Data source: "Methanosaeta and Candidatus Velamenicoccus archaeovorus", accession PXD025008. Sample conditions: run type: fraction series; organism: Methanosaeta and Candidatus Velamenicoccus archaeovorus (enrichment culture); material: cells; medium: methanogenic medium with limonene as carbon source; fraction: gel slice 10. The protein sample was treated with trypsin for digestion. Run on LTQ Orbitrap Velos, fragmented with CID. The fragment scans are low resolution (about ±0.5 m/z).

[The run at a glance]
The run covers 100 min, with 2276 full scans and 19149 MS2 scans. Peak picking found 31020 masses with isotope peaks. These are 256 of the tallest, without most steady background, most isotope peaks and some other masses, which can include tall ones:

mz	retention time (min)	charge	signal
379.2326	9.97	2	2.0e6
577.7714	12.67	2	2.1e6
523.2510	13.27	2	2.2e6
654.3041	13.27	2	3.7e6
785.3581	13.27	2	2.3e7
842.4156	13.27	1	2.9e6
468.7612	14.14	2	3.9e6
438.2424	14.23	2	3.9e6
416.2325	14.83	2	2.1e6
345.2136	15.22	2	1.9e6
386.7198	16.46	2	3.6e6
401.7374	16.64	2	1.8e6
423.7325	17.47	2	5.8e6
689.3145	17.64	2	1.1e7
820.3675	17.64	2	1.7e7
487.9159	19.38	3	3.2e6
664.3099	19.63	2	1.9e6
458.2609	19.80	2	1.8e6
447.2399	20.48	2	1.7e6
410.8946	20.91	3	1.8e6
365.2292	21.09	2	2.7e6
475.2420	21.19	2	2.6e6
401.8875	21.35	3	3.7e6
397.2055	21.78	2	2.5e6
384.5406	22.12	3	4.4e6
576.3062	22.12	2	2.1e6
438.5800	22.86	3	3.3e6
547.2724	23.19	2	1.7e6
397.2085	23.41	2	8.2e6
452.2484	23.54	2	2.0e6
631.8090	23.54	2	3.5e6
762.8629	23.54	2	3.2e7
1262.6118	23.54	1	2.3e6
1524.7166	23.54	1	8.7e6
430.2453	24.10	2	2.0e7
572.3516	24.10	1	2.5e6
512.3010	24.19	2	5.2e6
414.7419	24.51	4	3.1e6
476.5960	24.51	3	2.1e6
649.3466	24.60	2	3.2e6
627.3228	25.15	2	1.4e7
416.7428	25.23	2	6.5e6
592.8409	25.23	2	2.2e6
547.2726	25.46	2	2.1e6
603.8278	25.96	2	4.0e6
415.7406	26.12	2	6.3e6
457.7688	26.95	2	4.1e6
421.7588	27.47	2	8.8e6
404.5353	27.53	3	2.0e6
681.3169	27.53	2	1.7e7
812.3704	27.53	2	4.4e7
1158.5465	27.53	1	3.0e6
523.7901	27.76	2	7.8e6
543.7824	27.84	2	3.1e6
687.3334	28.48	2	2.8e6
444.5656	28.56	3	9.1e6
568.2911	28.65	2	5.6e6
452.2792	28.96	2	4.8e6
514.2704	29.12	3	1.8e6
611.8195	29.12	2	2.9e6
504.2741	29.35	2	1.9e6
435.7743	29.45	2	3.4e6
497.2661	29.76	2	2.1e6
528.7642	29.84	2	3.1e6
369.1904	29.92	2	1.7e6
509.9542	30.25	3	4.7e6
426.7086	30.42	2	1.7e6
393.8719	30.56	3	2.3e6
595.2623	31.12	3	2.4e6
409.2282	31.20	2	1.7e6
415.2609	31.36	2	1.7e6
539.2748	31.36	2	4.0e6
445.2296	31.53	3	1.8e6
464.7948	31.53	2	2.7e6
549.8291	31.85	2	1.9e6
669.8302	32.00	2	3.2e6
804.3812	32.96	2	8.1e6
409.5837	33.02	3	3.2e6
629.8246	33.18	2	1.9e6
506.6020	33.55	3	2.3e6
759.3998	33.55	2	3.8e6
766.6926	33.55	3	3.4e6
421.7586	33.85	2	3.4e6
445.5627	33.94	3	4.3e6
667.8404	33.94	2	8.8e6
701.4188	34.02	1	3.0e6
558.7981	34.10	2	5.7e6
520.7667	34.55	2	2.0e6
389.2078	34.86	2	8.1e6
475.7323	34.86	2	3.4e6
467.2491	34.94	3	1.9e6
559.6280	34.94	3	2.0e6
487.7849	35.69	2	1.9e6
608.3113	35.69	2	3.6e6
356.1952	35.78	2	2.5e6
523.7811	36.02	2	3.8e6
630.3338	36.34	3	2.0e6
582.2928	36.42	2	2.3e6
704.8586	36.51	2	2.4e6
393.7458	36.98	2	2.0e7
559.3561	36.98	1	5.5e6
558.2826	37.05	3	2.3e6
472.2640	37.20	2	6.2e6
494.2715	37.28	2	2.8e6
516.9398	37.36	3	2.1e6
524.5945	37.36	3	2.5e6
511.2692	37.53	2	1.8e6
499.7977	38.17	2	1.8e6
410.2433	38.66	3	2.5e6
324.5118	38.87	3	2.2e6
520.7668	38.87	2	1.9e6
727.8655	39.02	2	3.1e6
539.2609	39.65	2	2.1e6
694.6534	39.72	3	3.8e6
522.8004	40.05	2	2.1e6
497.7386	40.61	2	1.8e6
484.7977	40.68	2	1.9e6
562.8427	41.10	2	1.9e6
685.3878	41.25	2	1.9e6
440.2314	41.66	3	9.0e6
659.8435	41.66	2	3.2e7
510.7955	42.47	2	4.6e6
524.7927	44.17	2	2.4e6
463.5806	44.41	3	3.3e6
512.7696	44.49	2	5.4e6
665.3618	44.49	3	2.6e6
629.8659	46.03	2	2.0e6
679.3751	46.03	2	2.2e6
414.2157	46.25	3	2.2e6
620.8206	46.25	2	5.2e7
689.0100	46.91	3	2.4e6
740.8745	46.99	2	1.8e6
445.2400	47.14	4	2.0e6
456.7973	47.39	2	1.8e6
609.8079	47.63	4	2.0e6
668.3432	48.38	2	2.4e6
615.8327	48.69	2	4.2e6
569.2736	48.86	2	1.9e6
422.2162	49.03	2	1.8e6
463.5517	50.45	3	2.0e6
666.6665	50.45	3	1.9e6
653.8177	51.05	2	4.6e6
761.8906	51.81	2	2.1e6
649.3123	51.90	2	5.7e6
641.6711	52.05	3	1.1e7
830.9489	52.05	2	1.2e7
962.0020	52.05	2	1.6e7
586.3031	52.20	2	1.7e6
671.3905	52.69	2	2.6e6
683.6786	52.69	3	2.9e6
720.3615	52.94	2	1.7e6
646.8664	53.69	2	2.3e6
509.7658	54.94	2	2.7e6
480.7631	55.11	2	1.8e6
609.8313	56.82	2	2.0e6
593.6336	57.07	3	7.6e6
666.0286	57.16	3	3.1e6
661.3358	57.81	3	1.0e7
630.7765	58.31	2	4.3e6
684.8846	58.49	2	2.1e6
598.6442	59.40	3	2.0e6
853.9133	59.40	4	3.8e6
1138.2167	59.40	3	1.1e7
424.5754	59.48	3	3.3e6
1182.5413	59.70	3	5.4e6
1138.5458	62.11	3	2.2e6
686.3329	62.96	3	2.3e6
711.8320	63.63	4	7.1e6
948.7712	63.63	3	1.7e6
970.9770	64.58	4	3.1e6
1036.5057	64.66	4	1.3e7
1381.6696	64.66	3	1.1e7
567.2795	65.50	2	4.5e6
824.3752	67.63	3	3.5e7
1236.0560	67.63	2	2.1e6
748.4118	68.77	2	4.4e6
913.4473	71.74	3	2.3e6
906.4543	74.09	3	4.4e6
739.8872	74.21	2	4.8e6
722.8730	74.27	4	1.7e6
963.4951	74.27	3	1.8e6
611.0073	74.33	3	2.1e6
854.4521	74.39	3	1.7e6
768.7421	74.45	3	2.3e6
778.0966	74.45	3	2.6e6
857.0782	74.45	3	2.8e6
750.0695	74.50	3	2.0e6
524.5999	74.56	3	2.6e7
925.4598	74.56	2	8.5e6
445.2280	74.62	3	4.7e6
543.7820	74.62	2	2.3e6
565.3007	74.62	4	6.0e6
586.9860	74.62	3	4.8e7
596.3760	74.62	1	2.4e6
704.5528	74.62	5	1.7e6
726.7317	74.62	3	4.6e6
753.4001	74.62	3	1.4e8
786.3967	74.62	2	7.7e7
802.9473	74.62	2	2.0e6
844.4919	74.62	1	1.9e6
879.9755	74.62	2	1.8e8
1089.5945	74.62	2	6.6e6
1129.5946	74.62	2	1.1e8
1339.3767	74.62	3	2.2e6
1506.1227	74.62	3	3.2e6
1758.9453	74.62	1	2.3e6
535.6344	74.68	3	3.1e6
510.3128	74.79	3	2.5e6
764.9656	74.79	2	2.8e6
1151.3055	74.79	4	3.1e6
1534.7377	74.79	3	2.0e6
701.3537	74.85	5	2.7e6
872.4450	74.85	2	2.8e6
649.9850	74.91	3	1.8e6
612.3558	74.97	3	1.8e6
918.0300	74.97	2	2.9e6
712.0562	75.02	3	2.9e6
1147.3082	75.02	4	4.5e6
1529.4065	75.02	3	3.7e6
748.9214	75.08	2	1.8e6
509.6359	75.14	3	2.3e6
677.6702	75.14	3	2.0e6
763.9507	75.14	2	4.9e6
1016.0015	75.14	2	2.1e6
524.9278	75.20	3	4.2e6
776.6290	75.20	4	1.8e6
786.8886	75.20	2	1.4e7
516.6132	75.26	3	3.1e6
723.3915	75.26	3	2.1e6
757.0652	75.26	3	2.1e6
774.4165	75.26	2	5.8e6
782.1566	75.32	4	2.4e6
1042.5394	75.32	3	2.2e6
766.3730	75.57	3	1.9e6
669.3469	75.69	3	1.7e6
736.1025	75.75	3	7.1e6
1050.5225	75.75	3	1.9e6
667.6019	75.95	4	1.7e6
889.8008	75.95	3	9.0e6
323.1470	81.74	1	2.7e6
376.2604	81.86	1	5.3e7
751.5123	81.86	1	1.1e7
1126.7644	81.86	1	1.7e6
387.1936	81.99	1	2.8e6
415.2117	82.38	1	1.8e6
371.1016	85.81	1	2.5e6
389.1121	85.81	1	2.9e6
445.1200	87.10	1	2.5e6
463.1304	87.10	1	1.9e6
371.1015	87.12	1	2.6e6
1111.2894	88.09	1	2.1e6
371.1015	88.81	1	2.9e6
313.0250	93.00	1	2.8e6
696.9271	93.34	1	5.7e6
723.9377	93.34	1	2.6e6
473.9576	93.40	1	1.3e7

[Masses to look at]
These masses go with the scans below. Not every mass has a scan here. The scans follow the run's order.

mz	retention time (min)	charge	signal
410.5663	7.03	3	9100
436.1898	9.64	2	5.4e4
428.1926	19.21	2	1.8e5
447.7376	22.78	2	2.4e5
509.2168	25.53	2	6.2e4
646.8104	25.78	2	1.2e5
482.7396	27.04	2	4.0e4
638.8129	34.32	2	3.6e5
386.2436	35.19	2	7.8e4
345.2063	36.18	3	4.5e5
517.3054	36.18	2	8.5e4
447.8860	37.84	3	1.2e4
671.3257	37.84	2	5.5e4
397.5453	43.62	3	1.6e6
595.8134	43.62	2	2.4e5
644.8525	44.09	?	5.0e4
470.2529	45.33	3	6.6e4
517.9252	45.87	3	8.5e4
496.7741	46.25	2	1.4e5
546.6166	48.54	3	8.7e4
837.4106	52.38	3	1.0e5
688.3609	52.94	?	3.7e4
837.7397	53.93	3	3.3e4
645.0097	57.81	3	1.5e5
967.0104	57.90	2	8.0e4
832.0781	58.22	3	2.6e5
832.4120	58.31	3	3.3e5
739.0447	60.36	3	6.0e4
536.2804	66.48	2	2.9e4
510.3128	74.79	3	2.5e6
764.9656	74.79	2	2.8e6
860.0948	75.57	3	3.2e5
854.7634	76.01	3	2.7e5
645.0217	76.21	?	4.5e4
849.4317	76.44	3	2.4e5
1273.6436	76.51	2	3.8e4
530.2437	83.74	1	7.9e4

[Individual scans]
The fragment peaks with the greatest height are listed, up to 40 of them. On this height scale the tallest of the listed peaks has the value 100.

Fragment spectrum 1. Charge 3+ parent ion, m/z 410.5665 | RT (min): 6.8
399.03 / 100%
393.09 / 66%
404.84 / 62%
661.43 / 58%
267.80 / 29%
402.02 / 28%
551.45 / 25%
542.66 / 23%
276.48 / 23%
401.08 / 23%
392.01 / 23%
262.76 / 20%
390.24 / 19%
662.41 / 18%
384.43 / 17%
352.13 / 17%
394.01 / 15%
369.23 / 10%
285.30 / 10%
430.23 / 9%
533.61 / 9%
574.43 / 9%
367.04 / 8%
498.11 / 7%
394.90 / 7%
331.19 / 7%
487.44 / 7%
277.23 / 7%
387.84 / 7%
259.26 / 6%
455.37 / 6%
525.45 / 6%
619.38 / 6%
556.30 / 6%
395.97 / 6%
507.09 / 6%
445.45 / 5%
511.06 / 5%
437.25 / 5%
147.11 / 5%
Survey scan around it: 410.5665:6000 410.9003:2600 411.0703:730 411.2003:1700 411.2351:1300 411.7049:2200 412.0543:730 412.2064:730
Explained peaks: y1 +K (147.11); y4 +NIA (445.45); y5 +E (574.43); y6 +S (661.43); y8++ +PT (430.23); y9++ +N (487.44); y10++ +K (551.45); b5++ (285.30); b7++ +SE (393.09); b7+++ (262.76); b9++ +NI (507.09); y5-H2O (556.30); b7-H2O++ (384.43); prec-H2O+++ (404.84); y6 iso1 (662.41)
Best match: KKNPTSENIAK
Assignment confidence: firm

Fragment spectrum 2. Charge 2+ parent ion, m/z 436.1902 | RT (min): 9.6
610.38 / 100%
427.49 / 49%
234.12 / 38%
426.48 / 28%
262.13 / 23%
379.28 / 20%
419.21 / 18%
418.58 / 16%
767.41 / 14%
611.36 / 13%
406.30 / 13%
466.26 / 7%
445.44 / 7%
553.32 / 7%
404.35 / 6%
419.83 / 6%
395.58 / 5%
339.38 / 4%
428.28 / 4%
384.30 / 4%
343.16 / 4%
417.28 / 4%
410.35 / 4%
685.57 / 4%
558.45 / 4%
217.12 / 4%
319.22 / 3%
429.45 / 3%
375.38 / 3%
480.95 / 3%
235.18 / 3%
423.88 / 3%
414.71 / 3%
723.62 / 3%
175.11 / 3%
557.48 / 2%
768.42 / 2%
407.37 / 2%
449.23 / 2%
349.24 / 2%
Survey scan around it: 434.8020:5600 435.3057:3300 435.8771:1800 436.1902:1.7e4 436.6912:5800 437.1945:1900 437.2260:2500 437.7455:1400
Explained peaks: y1 +R (175.11); y3 +SS (349.24); y4 +G (406.30); y5 +M[Oxidation] (553.32); y6 +G (610.38); y7++ +F (379.28); b3 +NFG (319.22); b4 +M[Oxidation] (466.26); b4-NH3 (449.23); a2 (234.12); y2 or b2 (262.13); prec-H2O++ (427.49); y4 iso1 (407.37); y6 iso1 (611.36)
Best match: NFGM[Oxidation]GSSR
Assignment confidence: firm

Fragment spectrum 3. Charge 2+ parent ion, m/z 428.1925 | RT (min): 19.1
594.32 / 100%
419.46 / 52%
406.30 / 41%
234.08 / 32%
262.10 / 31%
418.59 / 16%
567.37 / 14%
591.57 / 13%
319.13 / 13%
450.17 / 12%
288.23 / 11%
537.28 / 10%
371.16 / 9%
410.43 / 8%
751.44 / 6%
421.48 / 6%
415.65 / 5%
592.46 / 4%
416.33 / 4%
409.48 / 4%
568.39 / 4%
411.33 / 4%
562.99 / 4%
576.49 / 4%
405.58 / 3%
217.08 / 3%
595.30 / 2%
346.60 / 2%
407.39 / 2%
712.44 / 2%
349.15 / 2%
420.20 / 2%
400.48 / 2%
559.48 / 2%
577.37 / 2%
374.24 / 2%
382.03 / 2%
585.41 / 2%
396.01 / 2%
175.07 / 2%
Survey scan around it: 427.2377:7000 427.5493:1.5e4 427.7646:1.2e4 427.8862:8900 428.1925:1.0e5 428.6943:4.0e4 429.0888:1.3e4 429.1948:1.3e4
Against scan 2, this peptide measures about 16.00 Da lighter. Recurring here: that scan's b3, y1, y3 and y4. Moved by the same mass, divided by the ion's charge: that scan's b4 to 450.17, y5 to 537.28, y6 to 594.32, y7++ to 371.16.
Explained peaks: y1 +R (175.07); y3 +SS (349.15); y4 +G (406.30); y5 +M (537.28); y6 +G (594.32); y7++ +F (371.16); b3 +NFG (319.13); b4 +M (450.17); a2 (234.08); b2 or y2 (262.10); prec-H2O++ (419.46); y4 iso1 (407.39); y6 iso1 (595.30)
Best match: NFGMGSSR
Assignment confidence: firm

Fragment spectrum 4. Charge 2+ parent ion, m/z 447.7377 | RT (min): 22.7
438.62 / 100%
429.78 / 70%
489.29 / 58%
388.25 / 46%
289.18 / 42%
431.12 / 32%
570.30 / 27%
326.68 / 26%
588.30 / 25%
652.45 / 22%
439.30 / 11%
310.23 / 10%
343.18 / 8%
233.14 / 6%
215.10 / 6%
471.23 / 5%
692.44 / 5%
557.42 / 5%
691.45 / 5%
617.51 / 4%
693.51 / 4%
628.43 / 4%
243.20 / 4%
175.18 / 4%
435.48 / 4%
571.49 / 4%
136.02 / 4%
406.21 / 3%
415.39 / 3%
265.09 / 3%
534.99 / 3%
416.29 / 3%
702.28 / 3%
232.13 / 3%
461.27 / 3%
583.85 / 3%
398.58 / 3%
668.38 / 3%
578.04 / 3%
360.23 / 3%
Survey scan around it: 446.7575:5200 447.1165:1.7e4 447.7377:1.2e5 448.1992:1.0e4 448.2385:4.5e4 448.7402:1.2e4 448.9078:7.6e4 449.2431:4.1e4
Explained peaks: y1 +R (175.18); y2 +N (289.18); y3 +V (388.25); y4 +T (489.29); y5 +Y (652.45); y5++ (326.68); b2 +EI (243.20); b3 +Y (406.21); y4-H2O (471.23); b5-H2O (588.30); a2 (215.10); a6 (692.44); prec-H2O++ (438.62); Imm-Y (136.02)
Best match: EIYTVNR
Assignment confidence: good

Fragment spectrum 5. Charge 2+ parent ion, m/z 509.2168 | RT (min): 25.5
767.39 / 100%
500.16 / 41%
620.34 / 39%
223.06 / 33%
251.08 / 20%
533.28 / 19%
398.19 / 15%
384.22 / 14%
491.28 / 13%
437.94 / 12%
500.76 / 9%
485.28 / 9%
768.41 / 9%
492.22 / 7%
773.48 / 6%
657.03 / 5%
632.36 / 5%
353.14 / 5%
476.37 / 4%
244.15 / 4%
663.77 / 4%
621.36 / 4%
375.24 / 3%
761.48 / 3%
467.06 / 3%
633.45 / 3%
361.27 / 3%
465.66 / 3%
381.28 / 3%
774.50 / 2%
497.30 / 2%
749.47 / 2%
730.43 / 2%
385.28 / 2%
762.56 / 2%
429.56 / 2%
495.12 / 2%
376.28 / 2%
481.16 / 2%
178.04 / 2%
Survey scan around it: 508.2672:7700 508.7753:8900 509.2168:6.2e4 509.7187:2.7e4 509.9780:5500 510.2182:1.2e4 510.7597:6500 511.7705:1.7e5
Explained peaks: y3 +ADR (361.27); y4 +D (476.37); y5 +G (533.28); y6 +S (620.34); y7 +F (767.39); y7++ (384.22); y8++ +Y (465.66); b2 +SY (251.08); b3 +F (398.19); b4 +S (485.28); y7-H2O (749.47); a2 (223.06); prec-H2O++ (500.16); y6 iso1 (621.36); y7 iso1 (768.41)
Best match: SYFSGDADR
Assignment confidence: firm

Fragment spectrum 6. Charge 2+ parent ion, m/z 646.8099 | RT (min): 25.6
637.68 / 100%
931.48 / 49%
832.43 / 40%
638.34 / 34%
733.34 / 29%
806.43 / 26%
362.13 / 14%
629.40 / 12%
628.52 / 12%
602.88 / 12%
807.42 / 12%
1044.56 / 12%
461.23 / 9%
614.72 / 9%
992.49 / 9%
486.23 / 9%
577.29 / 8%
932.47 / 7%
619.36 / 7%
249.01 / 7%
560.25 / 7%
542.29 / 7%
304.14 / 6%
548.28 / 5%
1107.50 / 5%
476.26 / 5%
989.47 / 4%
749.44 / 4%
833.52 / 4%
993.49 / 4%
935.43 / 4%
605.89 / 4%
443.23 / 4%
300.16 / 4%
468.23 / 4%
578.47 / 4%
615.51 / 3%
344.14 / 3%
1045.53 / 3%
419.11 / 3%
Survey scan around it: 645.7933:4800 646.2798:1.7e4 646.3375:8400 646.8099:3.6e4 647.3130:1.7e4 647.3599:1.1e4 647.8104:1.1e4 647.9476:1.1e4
Explained peaks: y2 +ER (304.14); y3 +D (419.11); y4 +E (548.28); y5 +A (619.36); y6 +N (733.34); y7 +V (832.43); y8 +V (931.48); y9 +I (1044.56); b2 +M[Oxidation]T (249.01); b3 +I (362.13); b4 +V (461.23); b5 +V (560.25); b9 (989.47); b3-H2O (344.14); b4-H2O (443.23); b5-H2O (542.29); prec-H2O++ (637.68); y7 iso1 (833.52); y8 iso1 (932.47); y9 iso1 (1045.53)
Best match: M[Oxidation]TIVVNAEDER
Assignment confidence: firm

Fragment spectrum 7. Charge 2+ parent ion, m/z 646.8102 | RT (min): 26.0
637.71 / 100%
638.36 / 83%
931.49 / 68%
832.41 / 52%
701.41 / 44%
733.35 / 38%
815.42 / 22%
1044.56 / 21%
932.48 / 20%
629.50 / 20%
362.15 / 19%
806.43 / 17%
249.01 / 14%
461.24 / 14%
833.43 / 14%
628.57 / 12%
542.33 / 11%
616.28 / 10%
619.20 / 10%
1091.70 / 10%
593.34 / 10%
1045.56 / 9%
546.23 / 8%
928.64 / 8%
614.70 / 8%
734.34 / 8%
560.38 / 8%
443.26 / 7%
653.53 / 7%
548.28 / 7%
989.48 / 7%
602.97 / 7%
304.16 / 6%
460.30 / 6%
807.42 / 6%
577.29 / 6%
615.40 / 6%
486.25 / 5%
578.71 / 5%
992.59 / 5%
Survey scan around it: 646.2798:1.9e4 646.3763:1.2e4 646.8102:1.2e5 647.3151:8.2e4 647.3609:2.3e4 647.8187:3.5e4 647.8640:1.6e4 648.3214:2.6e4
The same precursor as scan 6 and at about the same time. Recurring here: that scan's b9, y2, y4, y5, y6, y7, y8 and y9.
Explained peaks: y2 +ER (304.16); y4 +ED (548.28); y5 +A (619.20); y6 +N (733.35); y7 +V (832.41); y8 +V (931.49); y9 +I (1044.56); b2 +M[Oxidation]T (249.01); b3 +I (362.15); b4 +V (461.24); b5 +V (560.38); b9 (989.48); y7-NH3 (815.42); b4-H2O (443.26); b5-H2O (542.33); prec-H2O++ (637.71); y6 iso1 (734.34); y7 iso1 (833.43); y8 iso1 (932.48); y9 iso1 (1045.56)
Best match: M[Oxidation]TIVVNAEDER
Assignment confidence: firm

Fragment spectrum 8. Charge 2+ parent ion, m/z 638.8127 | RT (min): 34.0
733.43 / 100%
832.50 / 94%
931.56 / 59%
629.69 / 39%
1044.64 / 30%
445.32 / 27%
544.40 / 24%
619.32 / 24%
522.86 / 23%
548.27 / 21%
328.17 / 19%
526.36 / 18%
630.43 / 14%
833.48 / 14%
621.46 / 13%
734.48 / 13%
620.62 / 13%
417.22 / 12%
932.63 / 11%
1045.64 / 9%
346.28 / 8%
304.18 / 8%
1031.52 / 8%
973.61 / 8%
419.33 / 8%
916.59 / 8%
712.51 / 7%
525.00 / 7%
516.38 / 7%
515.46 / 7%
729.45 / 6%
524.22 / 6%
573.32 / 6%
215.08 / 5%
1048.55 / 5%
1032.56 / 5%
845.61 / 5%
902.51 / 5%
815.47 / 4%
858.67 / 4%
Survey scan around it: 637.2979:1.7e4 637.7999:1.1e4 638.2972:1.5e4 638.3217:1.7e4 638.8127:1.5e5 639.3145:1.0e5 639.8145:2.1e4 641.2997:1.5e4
Relative to scan 6, the neutral mass is about 15.99 Da lighter. Shared peaks include scan 6's y2, y3, y4, y5, y6, y7, y8 and y9. Moved by the same mass: scan 6's b3 to 346.28, b4 to 445.32, b5 to 544.40, b9 to 973.61.
Explained peaks: y2 +ER (304.18); y3 +D (419.33); y4 +E (548.27); y5 +A (619.32); y6 +N (733.43); y7 +V (832.50); y8 +V (931.56); y9 +I (1044.64); y9++ (522.86); y10++ +T (573.32); b3 +MTI (346.28); b4 +V (445.32); b5 +V (544.40); b7 +NA (729.45); b8 +E (858.67); b9 +D (973.61); y7-NH3 (815.47); b2-H2O (215.08); b3-H2O (328.17); b5-H2O (526.36); b7-NH3 (712.51); a5 (516.38); prec-H2O++ (629.69); y6 iso1 (734.48); y7 iso1 (833.48); y8 iso1 (932.63); y9 iso1 (1045.64)
Best match: MTIVVNAEDER
Assignment confidence: firm

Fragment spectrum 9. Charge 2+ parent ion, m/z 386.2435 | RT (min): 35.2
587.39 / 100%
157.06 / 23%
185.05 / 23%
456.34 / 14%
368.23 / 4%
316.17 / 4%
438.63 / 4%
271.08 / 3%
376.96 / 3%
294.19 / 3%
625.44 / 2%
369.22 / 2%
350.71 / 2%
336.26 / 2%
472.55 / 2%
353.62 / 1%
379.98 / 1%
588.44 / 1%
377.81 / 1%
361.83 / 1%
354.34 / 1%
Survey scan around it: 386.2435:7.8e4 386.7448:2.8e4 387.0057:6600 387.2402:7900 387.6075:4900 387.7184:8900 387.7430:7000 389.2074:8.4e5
Explained peaks: y4 (456.34); y5 +M (587.39); y5++ (294.19); b2 +AI (185.05); b3 +M (316.17); b6 +PVL (625.44); a2 (157.06); y5 iso1 (588.44)
Best match: AIMPVLK
Assignment confidence: good

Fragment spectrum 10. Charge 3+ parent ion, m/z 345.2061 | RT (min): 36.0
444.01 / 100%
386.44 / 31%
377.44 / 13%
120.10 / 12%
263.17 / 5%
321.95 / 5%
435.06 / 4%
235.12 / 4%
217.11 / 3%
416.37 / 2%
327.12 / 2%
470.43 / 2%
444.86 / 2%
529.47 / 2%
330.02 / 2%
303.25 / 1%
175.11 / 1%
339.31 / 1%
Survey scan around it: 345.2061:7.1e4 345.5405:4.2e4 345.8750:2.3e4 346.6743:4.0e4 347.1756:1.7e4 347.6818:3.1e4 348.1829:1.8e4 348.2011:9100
Explained peaks: y2 +KR (303.25); y3 +L (416.37); y4 +I (529.47); y5++ +I (321.95); y6++ +E (386.44); y7++ +D (444.01); b2 +FD (263.17); y6-H2O++ (377.44); y7-H2O++ (435.06); a2 (235.12); Imm-F (120.10)
Best match: FDEIILKR
Assignment confidence: firm

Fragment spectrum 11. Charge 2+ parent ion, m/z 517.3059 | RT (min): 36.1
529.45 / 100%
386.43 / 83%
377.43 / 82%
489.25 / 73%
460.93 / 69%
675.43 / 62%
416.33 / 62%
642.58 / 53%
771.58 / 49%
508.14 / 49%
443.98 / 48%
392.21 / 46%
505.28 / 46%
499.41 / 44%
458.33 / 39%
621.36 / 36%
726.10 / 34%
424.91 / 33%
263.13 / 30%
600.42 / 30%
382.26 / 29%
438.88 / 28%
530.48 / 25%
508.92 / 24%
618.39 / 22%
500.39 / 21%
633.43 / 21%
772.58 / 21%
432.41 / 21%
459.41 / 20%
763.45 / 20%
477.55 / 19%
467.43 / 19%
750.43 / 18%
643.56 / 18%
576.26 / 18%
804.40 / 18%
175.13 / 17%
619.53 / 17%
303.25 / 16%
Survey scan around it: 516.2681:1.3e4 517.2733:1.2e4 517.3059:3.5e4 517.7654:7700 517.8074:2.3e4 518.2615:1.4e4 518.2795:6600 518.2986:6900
The same neutral mass as scan 10, at another charge and at about the same time. The peaks in common include scan 10's b2, y2, y3, y4, y6++ and y7++.
Explained peaks: y1 +R (175.13); y2 +K (303.25); y3 +L (416.33); y4 +I (529.45); y5 +I (642.58); y6 +E (771.58); y6++ (386.43); y7++ +D (443.98); b2 +FD (263.13); b3 +E (392.21); b4 +I (505.28); b5 +I (618.39); b5-H2O (600.42); prec-H2O++ (508.14); y4 iso1 (530.48); y5 iso1 (643.56); y6 iso1 (772.58)
Best match: FDEIILKR
Assignment confidence: firm

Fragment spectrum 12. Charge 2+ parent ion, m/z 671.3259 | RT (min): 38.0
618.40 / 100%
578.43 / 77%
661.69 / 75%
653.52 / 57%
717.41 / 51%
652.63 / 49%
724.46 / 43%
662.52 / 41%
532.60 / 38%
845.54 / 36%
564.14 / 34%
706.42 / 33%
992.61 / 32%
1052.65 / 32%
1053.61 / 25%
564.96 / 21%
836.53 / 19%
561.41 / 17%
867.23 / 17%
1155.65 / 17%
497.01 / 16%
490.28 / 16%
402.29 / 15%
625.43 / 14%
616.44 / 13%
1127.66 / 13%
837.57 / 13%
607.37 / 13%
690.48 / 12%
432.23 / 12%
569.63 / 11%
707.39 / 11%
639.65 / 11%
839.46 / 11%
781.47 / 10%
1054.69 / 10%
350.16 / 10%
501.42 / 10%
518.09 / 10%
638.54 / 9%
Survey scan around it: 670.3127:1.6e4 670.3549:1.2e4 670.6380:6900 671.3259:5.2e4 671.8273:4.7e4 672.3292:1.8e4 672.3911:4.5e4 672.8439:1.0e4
Explained peaks: y3 +QER (432.23); y4 +E (561.41); y5 +G (618.40); y6 +V (717.41); y7 +Q (845.54); y8 +F (992.61); y8++ (497.01); y9 +Y (1155.65); y9++ (578.43); b3 +SVY (350.16); b5 +FQ (625.43); b6 +V (724.46); b7 +G (781.47); b5-H2O (607.37); b6-H2O (706.42); b6-H2O iso1 (707.39)
Best match: SVYFQVGEQER
Assignment confidence: firm

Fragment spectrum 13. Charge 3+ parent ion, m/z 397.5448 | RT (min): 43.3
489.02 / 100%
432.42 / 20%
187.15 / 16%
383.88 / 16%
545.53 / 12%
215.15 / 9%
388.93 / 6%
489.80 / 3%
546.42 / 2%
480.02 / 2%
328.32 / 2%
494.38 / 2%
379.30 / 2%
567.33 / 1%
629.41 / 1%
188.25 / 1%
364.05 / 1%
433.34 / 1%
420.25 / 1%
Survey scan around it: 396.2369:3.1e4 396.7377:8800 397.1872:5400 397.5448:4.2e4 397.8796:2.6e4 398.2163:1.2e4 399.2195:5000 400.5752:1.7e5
Explained peaks: y5 (629.41); y7++ +PH (432.42); y8++ +L (489.02); y9++ +L (545.53); b2 +TL (215.15); y8-H2O++ (480.02); a2 (187.15); y6++ or b7++ (383.88)
Best match: TLLPHFGYDK
Assignment confidence: firm

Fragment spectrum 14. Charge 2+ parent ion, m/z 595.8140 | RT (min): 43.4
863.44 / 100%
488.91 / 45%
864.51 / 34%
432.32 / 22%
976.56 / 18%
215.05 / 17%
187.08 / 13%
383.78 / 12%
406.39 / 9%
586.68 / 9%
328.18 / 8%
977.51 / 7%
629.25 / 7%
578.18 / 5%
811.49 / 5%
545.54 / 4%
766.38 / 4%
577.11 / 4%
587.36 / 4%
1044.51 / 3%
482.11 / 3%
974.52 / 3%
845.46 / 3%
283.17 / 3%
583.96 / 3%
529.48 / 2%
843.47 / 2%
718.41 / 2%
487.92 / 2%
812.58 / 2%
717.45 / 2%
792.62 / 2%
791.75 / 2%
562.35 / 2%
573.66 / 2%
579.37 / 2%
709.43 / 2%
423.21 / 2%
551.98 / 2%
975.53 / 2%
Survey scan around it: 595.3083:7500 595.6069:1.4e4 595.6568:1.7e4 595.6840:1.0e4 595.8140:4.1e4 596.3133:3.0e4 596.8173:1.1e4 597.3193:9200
Same neutral mass as scan 13, in a different charge state and at about the same time. Shared peaks include scan 13's b2, y5, y7++ and y8++.
Explained peaks: y4 (482.11); y5 +F (629.25); y7 +PH (863.44); y7++ (432.32); y8 +L (976.56); y8++ (488.91); b2 +TL (215.05); b3 +L (328.18); b5 +PH (562.35); b6 +F (709.43); b9 +GYD (1044.51); y7-H2O (845.46); a2 (187.08); y6++ or b7++ (383.78); prec-H2O++ (586.68); y7 iso1 (864.51); y8 iso1 (977.51)
Best match: TLLPHFGYDK
Assignment confidence: firm

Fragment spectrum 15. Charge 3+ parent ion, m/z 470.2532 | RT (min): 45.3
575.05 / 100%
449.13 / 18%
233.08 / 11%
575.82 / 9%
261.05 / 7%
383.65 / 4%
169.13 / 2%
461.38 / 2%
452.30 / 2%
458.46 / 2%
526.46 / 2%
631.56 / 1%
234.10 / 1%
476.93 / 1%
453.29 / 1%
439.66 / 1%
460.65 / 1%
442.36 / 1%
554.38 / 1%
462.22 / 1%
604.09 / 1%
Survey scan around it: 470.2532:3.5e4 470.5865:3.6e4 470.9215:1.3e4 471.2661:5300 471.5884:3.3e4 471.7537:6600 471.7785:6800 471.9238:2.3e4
Explained peaks: y10++ (575.05); y10+++ (383.65); b2 +M[Oxidation]L (261.05); a2 (233.08)
Best match: M[Oxidation]LPVGPLMIEHR
Assignment confidence: good

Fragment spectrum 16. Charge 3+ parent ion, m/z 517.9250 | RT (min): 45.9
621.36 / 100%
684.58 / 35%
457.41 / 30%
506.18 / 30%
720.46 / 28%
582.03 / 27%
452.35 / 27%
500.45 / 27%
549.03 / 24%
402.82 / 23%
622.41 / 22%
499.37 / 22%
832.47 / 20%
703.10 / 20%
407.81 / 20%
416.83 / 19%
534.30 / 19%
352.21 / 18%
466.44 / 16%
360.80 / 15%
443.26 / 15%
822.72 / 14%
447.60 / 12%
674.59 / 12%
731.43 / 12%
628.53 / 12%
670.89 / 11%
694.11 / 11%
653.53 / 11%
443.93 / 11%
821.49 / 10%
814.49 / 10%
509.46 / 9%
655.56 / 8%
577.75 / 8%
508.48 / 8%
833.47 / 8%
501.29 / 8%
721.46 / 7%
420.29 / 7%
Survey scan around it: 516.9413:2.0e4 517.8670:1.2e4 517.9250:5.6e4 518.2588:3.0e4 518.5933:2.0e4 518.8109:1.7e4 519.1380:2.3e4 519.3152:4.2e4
Explained peaks: y4 (420.29); y5 +N (534.30); y6 +S (621.36); y7 +V (720.46); y7++ (360.80); y8 +T (821.49); y12++ (674.59); y13++ +G (703.10); b3 +FGF (352.21); b6 +HEL (731.43); b7 +T (832.47); b7++ (416.83); b8++ +V (466.44); b7-H2O (814.49); b8-H2O++ (457.41); y6 iso1 (622.41); y7 iso1 (721.46); b7 iso1 (833.47)
Best match: FGFHELTVSNAAMK
Assignment confidence: firm

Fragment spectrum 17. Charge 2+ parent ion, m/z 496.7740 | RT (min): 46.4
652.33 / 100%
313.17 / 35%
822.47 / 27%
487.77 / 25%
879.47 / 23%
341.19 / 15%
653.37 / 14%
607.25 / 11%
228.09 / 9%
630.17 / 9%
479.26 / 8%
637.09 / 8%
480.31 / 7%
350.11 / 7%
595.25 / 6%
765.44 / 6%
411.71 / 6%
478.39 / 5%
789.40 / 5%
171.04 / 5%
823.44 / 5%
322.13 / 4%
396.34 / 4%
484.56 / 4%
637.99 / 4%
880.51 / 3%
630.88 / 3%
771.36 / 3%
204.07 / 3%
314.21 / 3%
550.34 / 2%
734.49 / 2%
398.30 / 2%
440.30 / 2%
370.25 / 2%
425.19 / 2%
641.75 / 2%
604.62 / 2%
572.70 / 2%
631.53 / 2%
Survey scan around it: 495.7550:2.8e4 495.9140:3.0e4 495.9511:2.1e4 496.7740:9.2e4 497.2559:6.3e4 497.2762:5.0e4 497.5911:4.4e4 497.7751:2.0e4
Explained peaks: y2 +GK (204.07); y4 +YL (480.31); y5 +D (595.25); y6 +G (652.33); y7 +I (765.44); y8 +G (822.47); y8++ (411.71); y9 +G (879.47); y9++ (440.30); b2 +LG (171.04); b3 +G (228.09); b4 +I (341.19); b5 +G (398.30); b8 +DYL (789.40); b8-H2O (771.36); a4 (313.17); a5 (370.25); prec-H2O++ (487.77); y6 iso1 (653.37); y8 iso1 (823.44); y9 iso1 (880.51)
Best match: LGGIGDYLGK
Assignment confidence: firm

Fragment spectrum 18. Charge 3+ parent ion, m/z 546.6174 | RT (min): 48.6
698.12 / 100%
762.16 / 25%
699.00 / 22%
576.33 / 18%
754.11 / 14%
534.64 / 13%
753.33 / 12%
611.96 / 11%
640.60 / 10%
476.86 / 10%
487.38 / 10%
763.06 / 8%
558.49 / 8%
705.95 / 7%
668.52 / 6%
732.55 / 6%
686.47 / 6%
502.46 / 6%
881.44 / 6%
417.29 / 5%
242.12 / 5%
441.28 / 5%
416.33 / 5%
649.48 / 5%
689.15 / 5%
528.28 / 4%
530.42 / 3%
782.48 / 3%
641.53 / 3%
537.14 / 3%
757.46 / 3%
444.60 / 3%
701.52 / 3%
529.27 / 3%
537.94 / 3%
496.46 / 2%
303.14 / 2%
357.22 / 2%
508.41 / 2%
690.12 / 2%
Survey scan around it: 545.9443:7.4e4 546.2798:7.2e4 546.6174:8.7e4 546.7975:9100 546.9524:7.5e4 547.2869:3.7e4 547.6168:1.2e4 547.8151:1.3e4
Explained peaks: y3 +LQR (416.33); y4 +A (487.38); y5 +A (558.49); y6 +Q (686.47); y7 +A (757.46); y13++ (762.16); b6 (782.48); b7 +V (881.44); b7++ (441.28); b8++ +A (476.86); b10++ +QA (576.33); b11++ +A (611.96); b13++ +LQ (732.55); b3-H2O (417.29)
Best match: DRYEFAVAQAALQR
Assignment confidence: firm

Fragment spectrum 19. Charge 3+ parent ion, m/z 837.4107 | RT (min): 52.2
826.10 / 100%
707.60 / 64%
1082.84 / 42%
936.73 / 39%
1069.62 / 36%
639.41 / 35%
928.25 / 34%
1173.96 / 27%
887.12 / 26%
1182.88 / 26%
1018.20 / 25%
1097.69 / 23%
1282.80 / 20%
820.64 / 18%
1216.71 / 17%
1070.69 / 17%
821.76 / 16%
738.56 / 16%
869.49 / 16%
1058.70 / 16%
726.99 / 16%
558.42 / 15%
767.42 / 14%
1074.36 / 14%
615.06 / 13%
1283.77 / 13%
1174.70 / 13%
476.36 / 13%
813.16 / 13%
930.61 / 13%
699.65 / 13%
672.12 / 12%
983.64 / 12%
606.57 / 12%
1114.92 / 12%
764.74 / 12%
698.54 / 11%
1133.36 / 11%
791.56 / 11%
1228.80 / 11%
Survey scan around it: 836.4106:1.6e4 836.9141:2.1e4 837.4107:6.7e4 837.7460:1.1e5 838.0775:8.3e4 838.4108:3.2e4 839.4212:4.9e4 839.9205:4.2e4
Explained peaks: y4 (476.36); y5 +Y (639.41); y6 +V (738.56); y7 +M (869.49); y8 +N (983.64); y9 +N (1097.69); y11 +NA (1282.80); y13++ +GL (726.99); b7 (767.42); b8 +Y (930.61); b9 +Q (1058.70); b10++ +G (558.42); b11 +L (1228.80); b11++ (615.06); b12++ +N (672.12); b13++ +A (707.60); b14++ +N (764.74); b16++ +NM (887.12); b17++ +V (936.73); b18++ +Y (1018.20); b19++ +E (1082.84); b20++ +T (1133.36); b21++ +V (1182.88); y12++ or b13-H2O++ (698.54); y11 iso1 (1283.77)
Best match: HQLLGM[Oxidation]AYQGLNANNMVYETVK
Assignment confidence: firm

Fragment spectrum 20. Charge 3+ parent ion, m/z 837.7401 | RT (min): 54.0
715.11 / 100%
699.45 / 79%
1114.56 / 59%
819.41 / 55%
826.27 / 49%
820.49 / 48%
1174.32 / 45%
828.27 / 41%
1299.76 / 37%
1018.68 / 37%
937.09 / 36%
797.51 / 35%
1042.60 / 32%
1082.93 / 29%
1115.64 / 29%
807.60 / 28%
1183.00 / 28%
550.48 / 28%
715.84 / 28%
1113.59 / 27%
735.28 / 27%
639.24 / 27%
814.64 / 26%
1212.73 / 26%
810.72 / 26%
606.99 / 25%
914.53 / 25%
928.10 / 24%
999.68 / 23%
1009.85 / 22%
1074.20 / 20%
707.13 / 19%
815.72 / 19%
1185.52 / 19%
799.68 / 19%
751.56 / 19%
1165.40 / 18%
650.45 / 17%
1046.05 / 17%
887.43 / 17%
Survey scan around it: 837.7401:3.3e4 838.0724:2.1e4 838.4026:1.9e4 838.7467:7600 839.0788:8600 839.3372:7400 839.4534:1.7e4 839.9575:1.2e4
Relative to scan 19, this peptide measures about 0.99 Da heavier. The peaks in common include that scan's b16++, b17++, b18++, b19++ and b21++.
Explained peaks: y8 (999.68); y9 +N[Deamidated] (1114.56); y10 +A (1185.52); y11 +N (1299.76); y11++ (650.45); y12++ +L (707.13); y13++ +G (735.28); y14++ +Q (799.68); b7 (751.56); b8 +Y (914.53); b9 +Q (1042.60); b10++ +G (550.48); b11 +L (1212.73); b11++ (606.99); b13++ +NA (699.45); b16++ +N[Deamidated]NM[Oxidation] (887.43); b17++ +V (937.09); b18++ +Y (1018.68); b19++ +E (1082.93); b21++ +TV (1183.00); b17-H2O++ (928.10); b19-H2O++ (1074.20); b21-H2O++ (1174.32); y9 iso1 (1115.64)
Best match: HQLLGMAYQGLNAN[Deamidated]NM[Oxidation]VYETVK
Assignment confidence: fair
Runners-up: HQLLGMAYQGLNANN[Deamidated]M[Oxidation]VYETVK, speculative
The site of the modification is ambiguous.

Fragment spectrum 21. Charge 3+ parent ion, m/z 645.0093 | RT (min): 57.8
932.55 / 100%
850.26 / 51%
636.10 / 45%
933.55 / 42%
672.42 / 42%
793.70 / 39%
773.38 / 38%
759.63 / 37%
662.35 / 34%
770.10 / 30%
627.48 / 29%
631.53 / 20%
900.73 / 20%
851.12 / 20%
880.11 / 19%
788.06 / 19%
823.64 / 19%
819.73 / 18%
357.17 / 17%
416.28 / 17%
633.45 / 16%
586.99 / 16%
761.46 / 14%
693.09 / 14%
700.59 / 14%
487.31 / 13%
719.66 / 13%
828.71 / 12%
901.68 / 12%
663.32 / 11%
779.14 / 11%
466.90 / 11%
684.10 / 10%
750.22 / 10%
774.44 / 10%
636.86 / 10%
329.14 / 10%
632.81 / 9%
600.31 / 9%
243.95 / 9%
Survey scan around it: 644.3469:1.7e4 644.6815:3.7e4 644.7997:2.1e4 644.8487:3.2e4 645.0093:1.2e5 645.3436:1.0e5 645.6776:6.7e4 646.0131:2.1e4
Explained peaks: y4 (416.28); y5 +A (487.31); y7 +GQ (672.42); y8 +T (773.38); y13++ (586.99); y14++ +V (636.10); y15++ +I (693.09); y18++ +VTA (828.71); b6 (662.35); b7 +V (761.46); b13++ (631.53); b16++ +GQA (759.63); b17++ +G (788.06); b18++ +A (823.64); b19++ +L (880.11); y14-H2O++ (627.48); y15-H2O++ (684.10); y17-H2O++ (770.10); y17++ or b17-H2O++ (779.14); b6 iso1 (663.32); y8 iso1 (774.44)
Best match: YNVTAIVDGGGLTGQAGALR
Assignment confidence: firm

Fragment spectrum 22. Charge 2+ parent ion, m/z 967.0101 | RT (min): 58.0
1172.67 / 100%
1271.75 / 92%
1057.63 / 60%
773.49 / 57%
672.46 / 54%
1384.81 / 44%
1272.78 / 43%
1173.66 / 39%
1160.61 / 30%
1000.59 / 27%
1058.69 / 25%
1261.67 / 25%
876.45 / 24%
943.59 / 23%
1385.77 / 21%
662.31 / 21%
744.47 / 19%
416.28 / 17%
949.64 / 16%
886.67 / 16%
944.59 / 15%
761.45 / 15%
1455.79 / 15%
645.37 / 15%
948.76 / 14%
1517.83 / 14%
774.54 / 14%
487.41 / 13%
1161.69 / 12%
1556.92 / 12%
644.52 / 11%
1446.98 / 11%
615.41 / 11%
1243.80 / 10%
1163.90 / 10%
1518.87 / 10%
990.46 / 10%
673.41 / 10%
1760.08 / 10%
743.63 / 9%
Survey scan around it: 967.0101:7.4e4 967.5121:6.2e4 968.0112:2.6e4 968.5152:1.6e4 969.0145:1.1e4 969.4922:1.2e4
Same neutral mass as scan 21, at another charge and at about the same time. Shared peaks include scan 21's b6, b7, y4, y5, y7 and y8.
Explained peaks: y4 (416.28); y5 +A (487.41); y6 +Q (615.41); y7 +G (672.46); y8 +T (773.49); y9 +L (886.67); y10 +G (943.59); y11 +G (1000.59); y12 +G (1057.63); y13 +D (1172.67); y14 +V (1271.75); y15 +I (1384.81); y16 +A (1455.79); y17 +T (1556.92); b6 (662.31); b7 +V (761.45); b8 +D (876.45); b10 +GG (990.46); b12 +GL (1160.61); b13 +T (1261.67); b16 +GQA (1517.83); b6-H2O (644.52); b6-NH3 (645.37); b7-NH3 (744.47); y7 iso1 (673.41); y8 iso1 (774.54); y10 iso1 (944.59); y12 iso1 (1058.69); b12 iso1 (1161.69); y13 iso1 (1173.66); y14 iso1 (1272.78); y15 iso1 (1385.77); b16 iso1 (1518.87)
Best match: YNVTAIVDGGGLTGQAGALR
Assignment confidence: firm

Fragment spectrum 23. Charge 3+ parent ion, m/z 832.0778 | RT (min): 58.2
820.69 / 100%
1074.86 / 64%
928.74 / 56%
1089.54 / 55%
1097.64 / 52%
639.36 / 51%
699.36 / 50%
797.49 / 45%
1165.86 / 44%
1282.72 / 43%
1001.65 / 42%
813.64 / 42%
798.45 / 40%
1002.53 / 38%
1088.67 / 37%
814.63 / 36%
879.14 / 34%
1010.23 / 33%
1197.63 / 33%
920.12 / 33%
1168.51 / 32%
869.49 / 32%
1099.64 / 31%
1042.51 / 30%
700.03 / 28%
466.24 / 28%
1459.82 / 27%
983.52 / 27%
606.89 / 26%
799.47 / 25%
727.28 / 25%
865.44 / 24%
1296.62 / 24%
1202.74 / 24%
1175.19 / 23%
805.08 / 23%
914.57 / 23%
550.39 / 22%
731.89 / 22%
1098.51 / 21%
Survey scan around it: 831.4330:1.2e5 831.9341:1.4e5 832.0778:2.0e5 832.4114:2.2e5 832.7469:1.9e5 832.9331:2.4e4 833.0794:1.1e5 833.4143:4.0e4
Compared with scan 19, the neutral mass is about 16.00 Da lighter. Recurring here: scan 19's y5, y7, y8, y9, y11 and y13++. Shifted by that mass, divided by the ion's charge: that scan's b8 to 914.57, b9 to 1042.51, b10++ to 550.39, b11++ to 606.89, b13++ to 699.36.
Explained peaks: y5 (639.36); y7 +MV (869.49); y8 +N (983.52); y9 +N (1097.64); y10 +A (1168.51); y11 +N (1282.72); y13++ +GL (727.28); b8 (914.57); b9 +Q (1042.51); b10 +G (1099.64); b10++ (550.39); b11++ +L (606.89); b13++ +NA (699.36); b15++ +NN (813.64); b16++ +M (879.14); b17++ +V (928.74); b18++ +Y (1010.23); b19++ +E (1074.86); y9 iso1 (1098.51)
Best match: HQLLGMAYQGLNANNMVYETVK
Assignment confidence: firm

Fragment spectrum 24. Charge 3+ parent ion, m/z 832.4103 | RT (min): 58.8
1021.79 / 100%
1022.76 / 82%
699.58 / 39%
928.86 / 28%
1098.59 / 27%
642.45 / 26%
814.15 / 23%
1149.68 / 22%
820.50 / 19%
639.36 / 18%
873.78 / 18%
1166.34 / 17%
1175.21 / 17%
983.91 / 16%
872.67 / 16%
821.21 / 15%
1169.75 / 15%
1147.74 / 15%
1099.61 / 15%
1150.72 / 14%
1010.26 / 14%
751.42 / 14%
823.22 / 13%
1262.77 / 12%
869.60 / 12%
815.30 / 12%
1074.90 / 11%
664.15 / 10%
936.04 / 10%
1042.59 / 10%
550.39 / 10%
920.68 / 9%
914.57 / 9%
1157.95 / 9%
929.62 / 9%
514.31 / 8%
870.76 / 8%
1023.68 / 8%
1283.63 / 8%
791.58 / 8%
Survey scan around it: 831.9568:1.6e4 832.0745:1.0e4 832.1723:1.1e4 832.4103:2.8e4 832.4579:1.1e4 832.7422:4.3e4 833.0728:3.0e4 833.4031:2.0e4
Compared with scan 23, this peptide measures about 1.00 Da heavier. Recurring here: scan 23's b8, b9, b13++, y5 and y7.
Explained peaks: y5 (639.36); y7 +MV (869.60); y9 +N[Deamidated]N (1098.59); y10 +A (1169.75); y11 +N (1283.63); y11++ (642.45); y14++ +QGL (791.58); b7 (751.42); b8 +Y (914.57); b9 +Q (1042.59); b12++ +GLN (664.15); b13++ +A (699.58); b15++ +N[Deamidated]N (814.15); b21++ (1175.21); b21-H2O++ (1166.34); y7 iso1 (870.76)
Best match: HQLLGMAYQGLNAN[Deamidated]NMVYETVK
Assignment confidence: tentative
Runners-up: HQLLGMAYQGLNANN[Deamidated]MVYETVK, speculative
The site of the modification is ambiguous.

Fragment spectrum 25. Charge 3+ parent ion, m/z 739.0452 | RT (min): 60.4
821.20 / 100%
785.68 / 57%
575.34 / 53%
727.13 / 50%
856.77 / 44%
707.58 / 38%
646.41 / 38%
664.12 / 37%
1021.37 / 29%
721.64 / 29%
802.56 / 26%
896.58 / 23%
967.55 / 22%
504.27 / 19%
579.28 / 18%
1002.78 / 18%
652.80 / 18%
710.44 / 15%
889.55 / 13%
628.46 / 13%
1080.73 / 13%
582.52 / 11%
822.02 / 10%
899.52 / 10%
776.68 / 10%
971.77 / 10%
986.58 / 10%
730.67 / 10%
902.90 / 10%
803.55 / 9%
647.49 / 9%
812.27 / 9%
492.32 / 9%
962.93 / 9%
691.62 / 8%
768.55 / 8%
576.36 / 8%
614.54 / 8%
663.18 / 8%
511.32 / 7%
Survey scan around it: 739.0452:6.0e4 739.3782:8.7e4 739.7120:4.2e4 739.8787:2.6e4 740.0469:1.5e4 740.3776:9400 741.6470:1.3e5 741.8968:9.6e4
Explained peaks: y4 (504.27); y5 +A (575.34); y6 +A (646.41); y8 +GV (802.56); y9 +S (889.55); b9 (986.58); b13++ (664.12); b14++ +S (707.58); b16++ +GV (785.68); b17++ +A (821.20); b18++ +A (856.77); b20++ +DD (971.77); b21++ +V (1021.37); b15-H2O++ (727.13); b16-H2O++ (776.68); b12++ or y6-H2O (628.46); y5 iso1 (576.36); y6 iso1 (647.49); y8 iso1 (803.55)
Best match: DVTEEGIKNVVAASGVAADDVR
Assignment confidence: good

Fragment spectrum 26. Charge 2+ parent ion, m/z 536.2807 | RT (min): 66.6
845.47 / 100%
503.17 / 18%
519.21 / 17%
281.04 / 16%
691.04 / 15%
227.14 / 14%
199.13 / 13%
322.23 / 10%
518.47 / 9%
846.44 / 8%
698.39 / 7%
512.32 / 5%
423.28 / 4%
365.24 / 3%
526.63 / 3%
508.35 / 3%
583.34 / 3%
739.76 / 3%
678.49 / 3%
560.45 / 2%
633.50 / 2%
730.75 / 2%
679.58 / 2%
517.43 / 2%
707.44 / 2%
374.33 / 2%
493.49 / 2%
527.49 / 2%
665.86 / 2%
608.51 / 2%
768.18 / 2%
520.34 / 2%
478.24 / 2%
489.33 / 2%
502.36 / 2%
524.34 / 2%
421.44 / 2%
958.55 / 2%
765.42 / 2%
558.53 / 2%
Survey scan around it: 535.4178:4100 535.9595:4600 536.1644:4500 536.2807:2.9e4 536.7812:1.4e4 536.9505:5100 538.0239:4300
Explained peaks: y3 +SMK (365.24); y4 +F (512.32); y5 +A (583.34); y6 +D (698.39); y7 +F (845.47); y7++ (423.28); y8 +I (958.55); b2 +LI (227.14); b3 +F (374.33); b4 +D (489.33); b5 +A (560.45); b6 +F (707.44); a2 (199.13); y7 iso1 (846.44)
Best match: LIFDAFSMK
Assignment confidence: firm

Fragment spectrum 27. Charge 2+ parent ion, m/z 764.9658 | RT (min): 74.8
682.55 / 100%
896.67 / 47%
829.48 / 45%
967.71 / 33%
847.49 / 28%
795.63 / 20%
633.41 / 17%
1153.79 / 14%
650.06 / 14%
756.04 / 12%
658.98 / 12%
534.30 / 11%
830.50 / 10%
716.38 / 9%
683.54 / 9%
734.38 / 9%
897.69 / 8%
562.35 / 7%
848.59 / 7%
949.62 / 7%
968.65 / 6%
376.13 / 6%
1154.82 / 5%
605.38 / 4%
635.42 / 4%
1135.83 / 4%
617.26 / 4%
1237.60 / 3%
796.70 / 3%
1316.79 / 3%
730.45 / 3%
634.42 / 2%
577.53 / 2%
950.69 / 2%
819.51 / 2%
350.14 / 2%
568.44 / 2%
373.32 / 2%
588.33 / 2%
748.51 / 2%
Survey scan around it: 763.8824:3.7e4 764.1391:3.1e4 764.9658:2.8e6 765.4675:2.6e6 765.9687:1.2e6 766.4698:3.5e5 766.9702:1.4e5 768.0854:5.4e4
Explained peaks: y3 +VVR (373.32); y6 +PVL (682.55); y7 +I (795.63); y8 +T (896.67); y9 +A (967.71); y10 +W (1153.79); y10++ (577.53); y11 +Y (1316.79); y11++ (658.98); b4 (562.35); b5 +A (633.41); b6 +T (734.38); b7 +I (847.49); y5-NH3 (568.44); y9-H2O (949.62); y10-H2O (1135.83); y11-H2O++ (650.06); b6-H2O (716.38); b7-H2O (829.48); a4 (534.30); a5 (605.38); a7 (819.51); prec-H2O++ (756.04); b5 iso1 (634.42); y6 iso1 (683.54); y7 iso1 (796.70); b7-H2O iso1 (830.50); b7 iso1 (848.59); y8 iso1 (897.69); y9 iso1 (968.65); y10 iso1 (1154.82)
Best match: VLYWATIPVLVVR
Assignment confidence: firm

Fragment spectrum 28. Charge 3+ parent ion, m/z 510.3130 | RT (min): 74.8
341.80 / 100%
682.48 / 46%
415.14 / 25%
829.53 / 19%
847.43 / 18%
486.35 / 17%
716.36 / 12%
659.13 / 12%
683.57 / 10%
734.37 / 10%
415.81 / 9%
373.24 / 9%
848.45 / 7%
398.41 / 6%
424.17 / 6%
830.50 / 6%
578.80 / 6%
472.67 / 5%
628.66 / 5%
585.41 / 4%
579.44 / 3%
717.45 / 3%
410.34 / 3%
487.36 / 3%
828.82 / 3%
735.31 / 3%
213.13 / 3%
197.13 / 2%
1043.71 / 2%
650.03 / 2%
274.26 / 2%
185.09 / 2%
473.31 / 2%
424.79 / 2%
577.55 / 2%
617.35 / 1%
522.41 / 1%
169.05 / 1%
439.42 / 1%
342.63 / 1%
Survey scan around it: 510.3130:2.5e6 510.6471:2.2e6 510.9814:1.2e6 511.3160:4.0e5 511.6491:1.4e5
Same neutral mass as scan 27, in a different charge state and at about the same time. Shared peaks include scan 27's b6, b7, y3, y6 and y11++.
Explained peaks: y3 +VVR (373.24); y4 +L (486.35); y5 +V (585.41); y6 +P (682.48); y6++ (341.80); y7++ +I (398.41); y11++ (659.13); b2 +VL (213.13); b6 (734.37); b7 +I (847.43); b7++ (424.17); b8++ +P (472.67); b9 +V (1043.71); b10++ +L (578.80); b11++ +V (628.66); y11-H2O++ (650.03); b6-H2O (716.36); b7-H2O (829.53); b7-H2O++ (415.14); y4 iso1 (487.36); y6 iso1 (683.57); b6-H2O iso1 (717.45); b6 iso1 (735.31); b7-H2O iso1 (830.50); b7 iso1 (848.45)
Best match: VLYWATIPVLVVR
Assignment confidence: firm

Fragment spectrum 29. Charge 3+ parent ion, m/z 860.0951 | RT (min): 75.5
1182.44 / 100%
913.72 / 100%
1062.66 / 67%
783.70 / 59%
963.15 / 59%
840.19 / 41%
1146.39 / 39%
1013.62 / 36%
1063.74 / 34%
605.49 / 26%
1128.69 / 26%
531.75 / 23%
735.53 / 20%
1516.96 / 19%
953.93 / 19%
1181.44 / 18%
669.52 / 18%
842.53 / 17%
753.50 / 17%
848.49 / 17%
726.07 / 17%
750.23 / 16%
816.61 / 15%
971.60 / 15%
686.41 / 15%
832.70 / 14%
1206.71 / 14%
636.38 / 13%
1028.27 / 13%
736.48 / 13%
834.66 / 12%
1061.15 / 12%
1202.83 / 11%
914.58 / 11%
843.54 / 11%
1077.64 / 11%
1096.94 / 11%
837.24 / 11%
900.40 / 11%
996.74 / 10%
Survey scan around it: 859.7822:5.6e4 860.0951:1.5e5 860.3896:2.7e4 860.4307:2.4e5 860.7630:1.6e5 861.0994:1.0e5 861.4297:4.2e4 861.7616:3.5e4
Explained peaks: y10 (1062.66); y10++ (531.75); y11++ +M[Oxidation] (605.49); y12++ +Q (669.52); y13++ +I (726.07); y14++ +D (783.70); y15++ +L (840.19); y16++ +F (913.72); y17++ +V (963.15); y21++ (1182.44); b7 (753.50); b9 +FL (1013.62); b10 +D (1128.69); b13 +IQM[Oxidation] (1516.96); b19++ (1061.15); b20++ +A (1096.94); b21++ +V (1146.39); b22++ +L (1202.83); b6-H2O (636.38); b7-H2O (735.53); y10 iso1 (1063.74)
Best match: NTPLDIVFLDIQM[Oxidation]PGM[Oxidation]DGMAVLR
Assignment confidence: tentative
Runners-up: NTPLDIVFLDIQM[Oxidation]PGMDGM[Oxidation]AVLR, speculative
The site of the modification is ambiguous.

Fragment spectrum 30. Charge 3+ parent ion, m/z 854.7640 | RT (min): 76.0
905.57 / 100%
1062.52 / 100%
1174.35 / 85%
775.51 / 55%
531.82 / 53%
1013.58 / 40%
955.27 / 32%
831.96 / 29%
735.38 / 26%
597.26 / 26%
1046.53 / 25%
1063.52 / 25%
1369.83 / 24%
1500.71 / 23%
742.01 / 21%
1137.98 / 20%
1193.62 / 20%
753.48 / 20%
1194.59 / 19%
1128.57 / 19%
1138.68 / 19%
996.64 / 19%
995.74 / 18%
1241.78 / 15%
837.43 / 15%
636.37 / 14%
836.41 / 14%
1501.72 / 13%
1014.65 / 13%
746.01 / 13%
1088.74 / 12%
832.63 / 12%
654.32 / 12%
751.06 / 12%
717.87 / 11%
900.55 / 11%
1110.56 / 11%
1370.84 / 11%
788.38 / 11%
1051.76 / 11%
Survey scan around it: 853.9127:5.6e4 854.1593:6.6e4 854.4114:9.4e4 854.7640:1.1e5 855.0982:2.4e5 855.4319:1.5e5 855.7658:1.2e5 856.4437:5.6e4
Explained peaks: y10 (1062.52); y10++ (531.82); y11 +M (1193.62); y11++ (597.26); y13++ +IQ (717.87); y14++ +D (775.51); y15++ +L (831.96); y16++ +F (905.57); y17++ +V (955.27); y21++ (1174.35); b6 (654.32); b7 +V (753.48); b8 +F (900.55); b9 +L (1013.58); b10 +D (1128.57); b11 +I (1241.78); b12 +Q (1369.83); b13 +M (1500.71); b13++ (751.06); b20++ (1088.74); b21++ +V (1137.98); b6-H2O (636.37); b7-H2O (735.38); b9-NH3 (996.64); b10-H2O (1110.56); b13-H2O++ (742.01); b9 iso1 (1014.65); y10 iso1 (1063.52); b12 iso1 (1370.84); b13 iso1 (1501.72)
Best match: NTPLDIVFLDIQMPGM[Oxidation]DGMAVLR
Assignment confidence: tentative
Runners-up: NTPLDIVFLDIQMPGMDGM[Oxidation]AVLR, speculative
The site of the modification is ambiguous.

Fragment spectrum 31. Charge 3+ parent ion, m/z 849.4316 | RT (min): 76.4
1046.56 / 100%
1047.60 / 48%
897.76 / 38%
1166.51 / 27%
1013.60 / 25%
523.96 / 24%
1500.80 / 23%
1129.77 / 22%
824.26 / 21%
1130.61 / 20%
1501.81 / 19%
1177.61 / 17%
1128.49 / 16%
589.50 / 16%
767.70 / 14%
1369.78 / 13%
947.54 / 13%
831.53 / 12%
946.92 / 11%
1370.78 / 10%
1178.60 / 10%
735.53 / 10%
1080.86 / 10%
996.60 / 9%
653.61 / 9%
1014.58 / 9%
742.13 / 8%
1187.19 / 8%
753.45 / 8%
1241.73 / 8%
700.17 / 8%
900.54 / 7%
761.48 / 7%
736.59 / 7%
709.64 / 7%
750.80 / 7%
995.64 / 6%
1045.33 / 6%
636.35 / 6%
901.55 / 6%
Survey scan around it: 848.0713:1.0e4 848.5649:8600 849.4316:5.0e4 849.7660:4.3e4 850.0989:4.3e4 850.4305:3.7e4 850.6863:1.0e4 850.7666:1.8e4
Explained peaks: y7 (761.48); y10 +PGM (1046.56); y10++ (523.96); y11 +M (1177.61); y12++ +Q (653.61); y14++ +DI (767.70); y15++ +L (824.26); y16++ +F (897.76); y17++ +V (946.92); y21++ (1166.51); b7 (753.45); b8 +F (900.54); b9 +L (1013.60); b10 +D (1128.49); b11 +I (1241.73); b12 +Q (1369.78); b13 +M (1500.80); b13++ (750.80); b19++ (1045.33); b20++ +A (1080.86); b6-H2O (636.35); b7-H2O (735.53); b9-H2O (995.64); b9-NH3 (996.60); b13-H2O++ (742.13); y11++ or y5 (589.50); b9 iso1 (1014.58); y10 iso1 (1047.60); y11 iso1 (1178.60); b12 iso1 (1370.78); b13 iso1 (1501.81)
Best match: NTPLDIVFLDIQMPGMDGMAVLR
Assignment confidence: firm

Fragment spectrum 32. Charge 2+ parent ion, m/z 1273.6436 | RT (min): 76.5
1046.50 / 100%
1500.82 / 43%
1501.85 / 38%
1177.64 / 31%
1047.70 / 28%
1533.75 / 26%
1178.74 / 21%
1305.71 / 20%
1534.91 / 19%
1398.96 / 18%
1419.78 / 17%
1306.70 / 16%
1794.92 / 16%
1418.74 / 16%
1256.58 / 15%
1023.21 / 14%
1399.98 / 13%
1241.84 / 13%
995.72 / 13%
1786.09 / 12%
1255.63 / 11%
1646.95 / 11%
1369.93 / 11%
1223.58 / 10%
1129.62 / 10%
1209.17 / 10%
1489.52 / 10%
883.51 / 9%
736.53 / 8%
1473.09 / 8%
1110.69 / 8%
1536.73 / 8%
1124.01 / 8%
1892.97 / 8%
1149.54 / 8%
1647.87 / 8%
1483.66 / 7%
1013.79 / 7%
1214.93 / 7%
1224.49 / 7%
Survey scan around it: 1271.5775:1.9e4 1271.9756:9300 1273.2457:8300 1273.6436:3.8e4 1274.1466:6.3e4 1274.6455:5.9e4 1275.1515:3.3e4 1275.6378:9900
Same neutral mass as scan 31, in a different charge state and at about the same time. Shared peaks include that scan's b9, b11, b12, b13, y10 and y11.
Explained peaks: y10 (1046.50); y11 +M (1177.64); y12 +Q (1305.71); y13 +I (1418.74); y14 +D (1533.75); y15 +L (1646.95); y17 +VF (1892.97); b9 (1013.79); b11 +DI (1241.84); b12 +Q (1369.93); b13 +M (1500.82); b16 +PGM (1786.09); b7-NH3 (736.53); b8-NH3 (883.51); b9-H2O (995.72); b10-H2O (1110.69); b11-H2O (1223.58); b13-NH3 (1483.66); y10 iso1 (1047.70); y11 iso1 (1178.74); b11-H2O iso1 (1224.49); y12 iso1 (1306.70); y13 iso1 (1419.78); b13 iso1 (1501.85); y14 iso1 (1534.91); y15 iso1 (1647.87)
Best match: NTPLDIVFLDIQMPGMDGMAVLR
Assignment confidence: good

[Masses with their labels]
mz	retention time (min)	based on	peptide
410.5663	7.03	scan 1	KKNPTSENIAK
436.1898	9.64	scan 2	NFGM[Oxidation]GSSR
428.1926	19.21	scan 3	NFGMGSSR
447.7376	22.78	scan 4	EIYTVNR
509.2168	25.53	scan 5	SYFSGDADR
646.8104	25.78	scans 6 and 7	M[Oxidation]TIVVNAEDER
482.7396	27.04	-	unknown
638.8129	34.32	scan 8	MTIVVNAEDER
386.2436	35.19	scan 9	AIMPVLK
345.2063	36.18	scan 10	FDEIILKR
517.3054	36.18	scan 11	FDEIILKR
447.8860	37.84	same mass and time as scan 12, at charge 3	SVYFQVGEQER
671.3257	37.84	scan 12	SVYFQVGEQER
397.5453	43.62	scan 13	TLLPHFGYDK
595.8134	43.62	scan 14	TLLPHFGYDK
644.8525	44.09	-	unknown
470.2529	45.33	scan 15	M[Oxidation]LPVGPLMIEHR
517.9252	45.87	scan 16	FGFHELTVSNAAMK
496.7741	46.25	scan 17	LGGIGDYLGK
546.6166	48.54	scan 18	DRYEFAVAQAALQR
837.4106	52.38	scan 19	HQLLGM[Oxidation]AYQGLNANNMVYETVK
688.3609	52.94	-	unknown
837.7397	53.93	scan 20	HQLLGMAYQGLNAN[Deamidated]NM[Oxidation]VYETVK (site uncertain)
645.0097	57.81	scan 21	YNVTAIVDGGGLTGQAGALR
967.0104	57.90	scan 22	YNVTAIVDGGGLTGQAGALR
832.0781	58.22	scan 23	HQLLGMAYQGLNANNMVYETVK
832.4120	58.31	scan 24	HQLLGMAYQGLNAN[Deamidated]NMVYETVK (site uncertain)
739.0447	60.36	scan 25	DVTEEGIKNVVAASGVAADDVR
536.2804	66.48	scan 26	LIFDAFSMK
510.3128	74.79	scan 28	VLYWATIPVLVVR
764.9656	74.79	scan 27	VLYWATIPVLVVR
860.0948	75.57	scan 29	NTPLDIVFLDIQM[Oxidation]PGM[Oxidation]DGMAVLR (site uncertain)
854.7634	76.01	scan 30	NTPLDIVFLDIQMPGM[Oxidation]DGMAVLR (site uncertain)
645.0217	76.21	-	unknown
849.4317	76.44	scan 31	NTPLDIVFLDIQMPGMDGMAVLR
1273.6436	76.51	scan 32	NTPLDIVFLDIQMPGMDGMAVLR
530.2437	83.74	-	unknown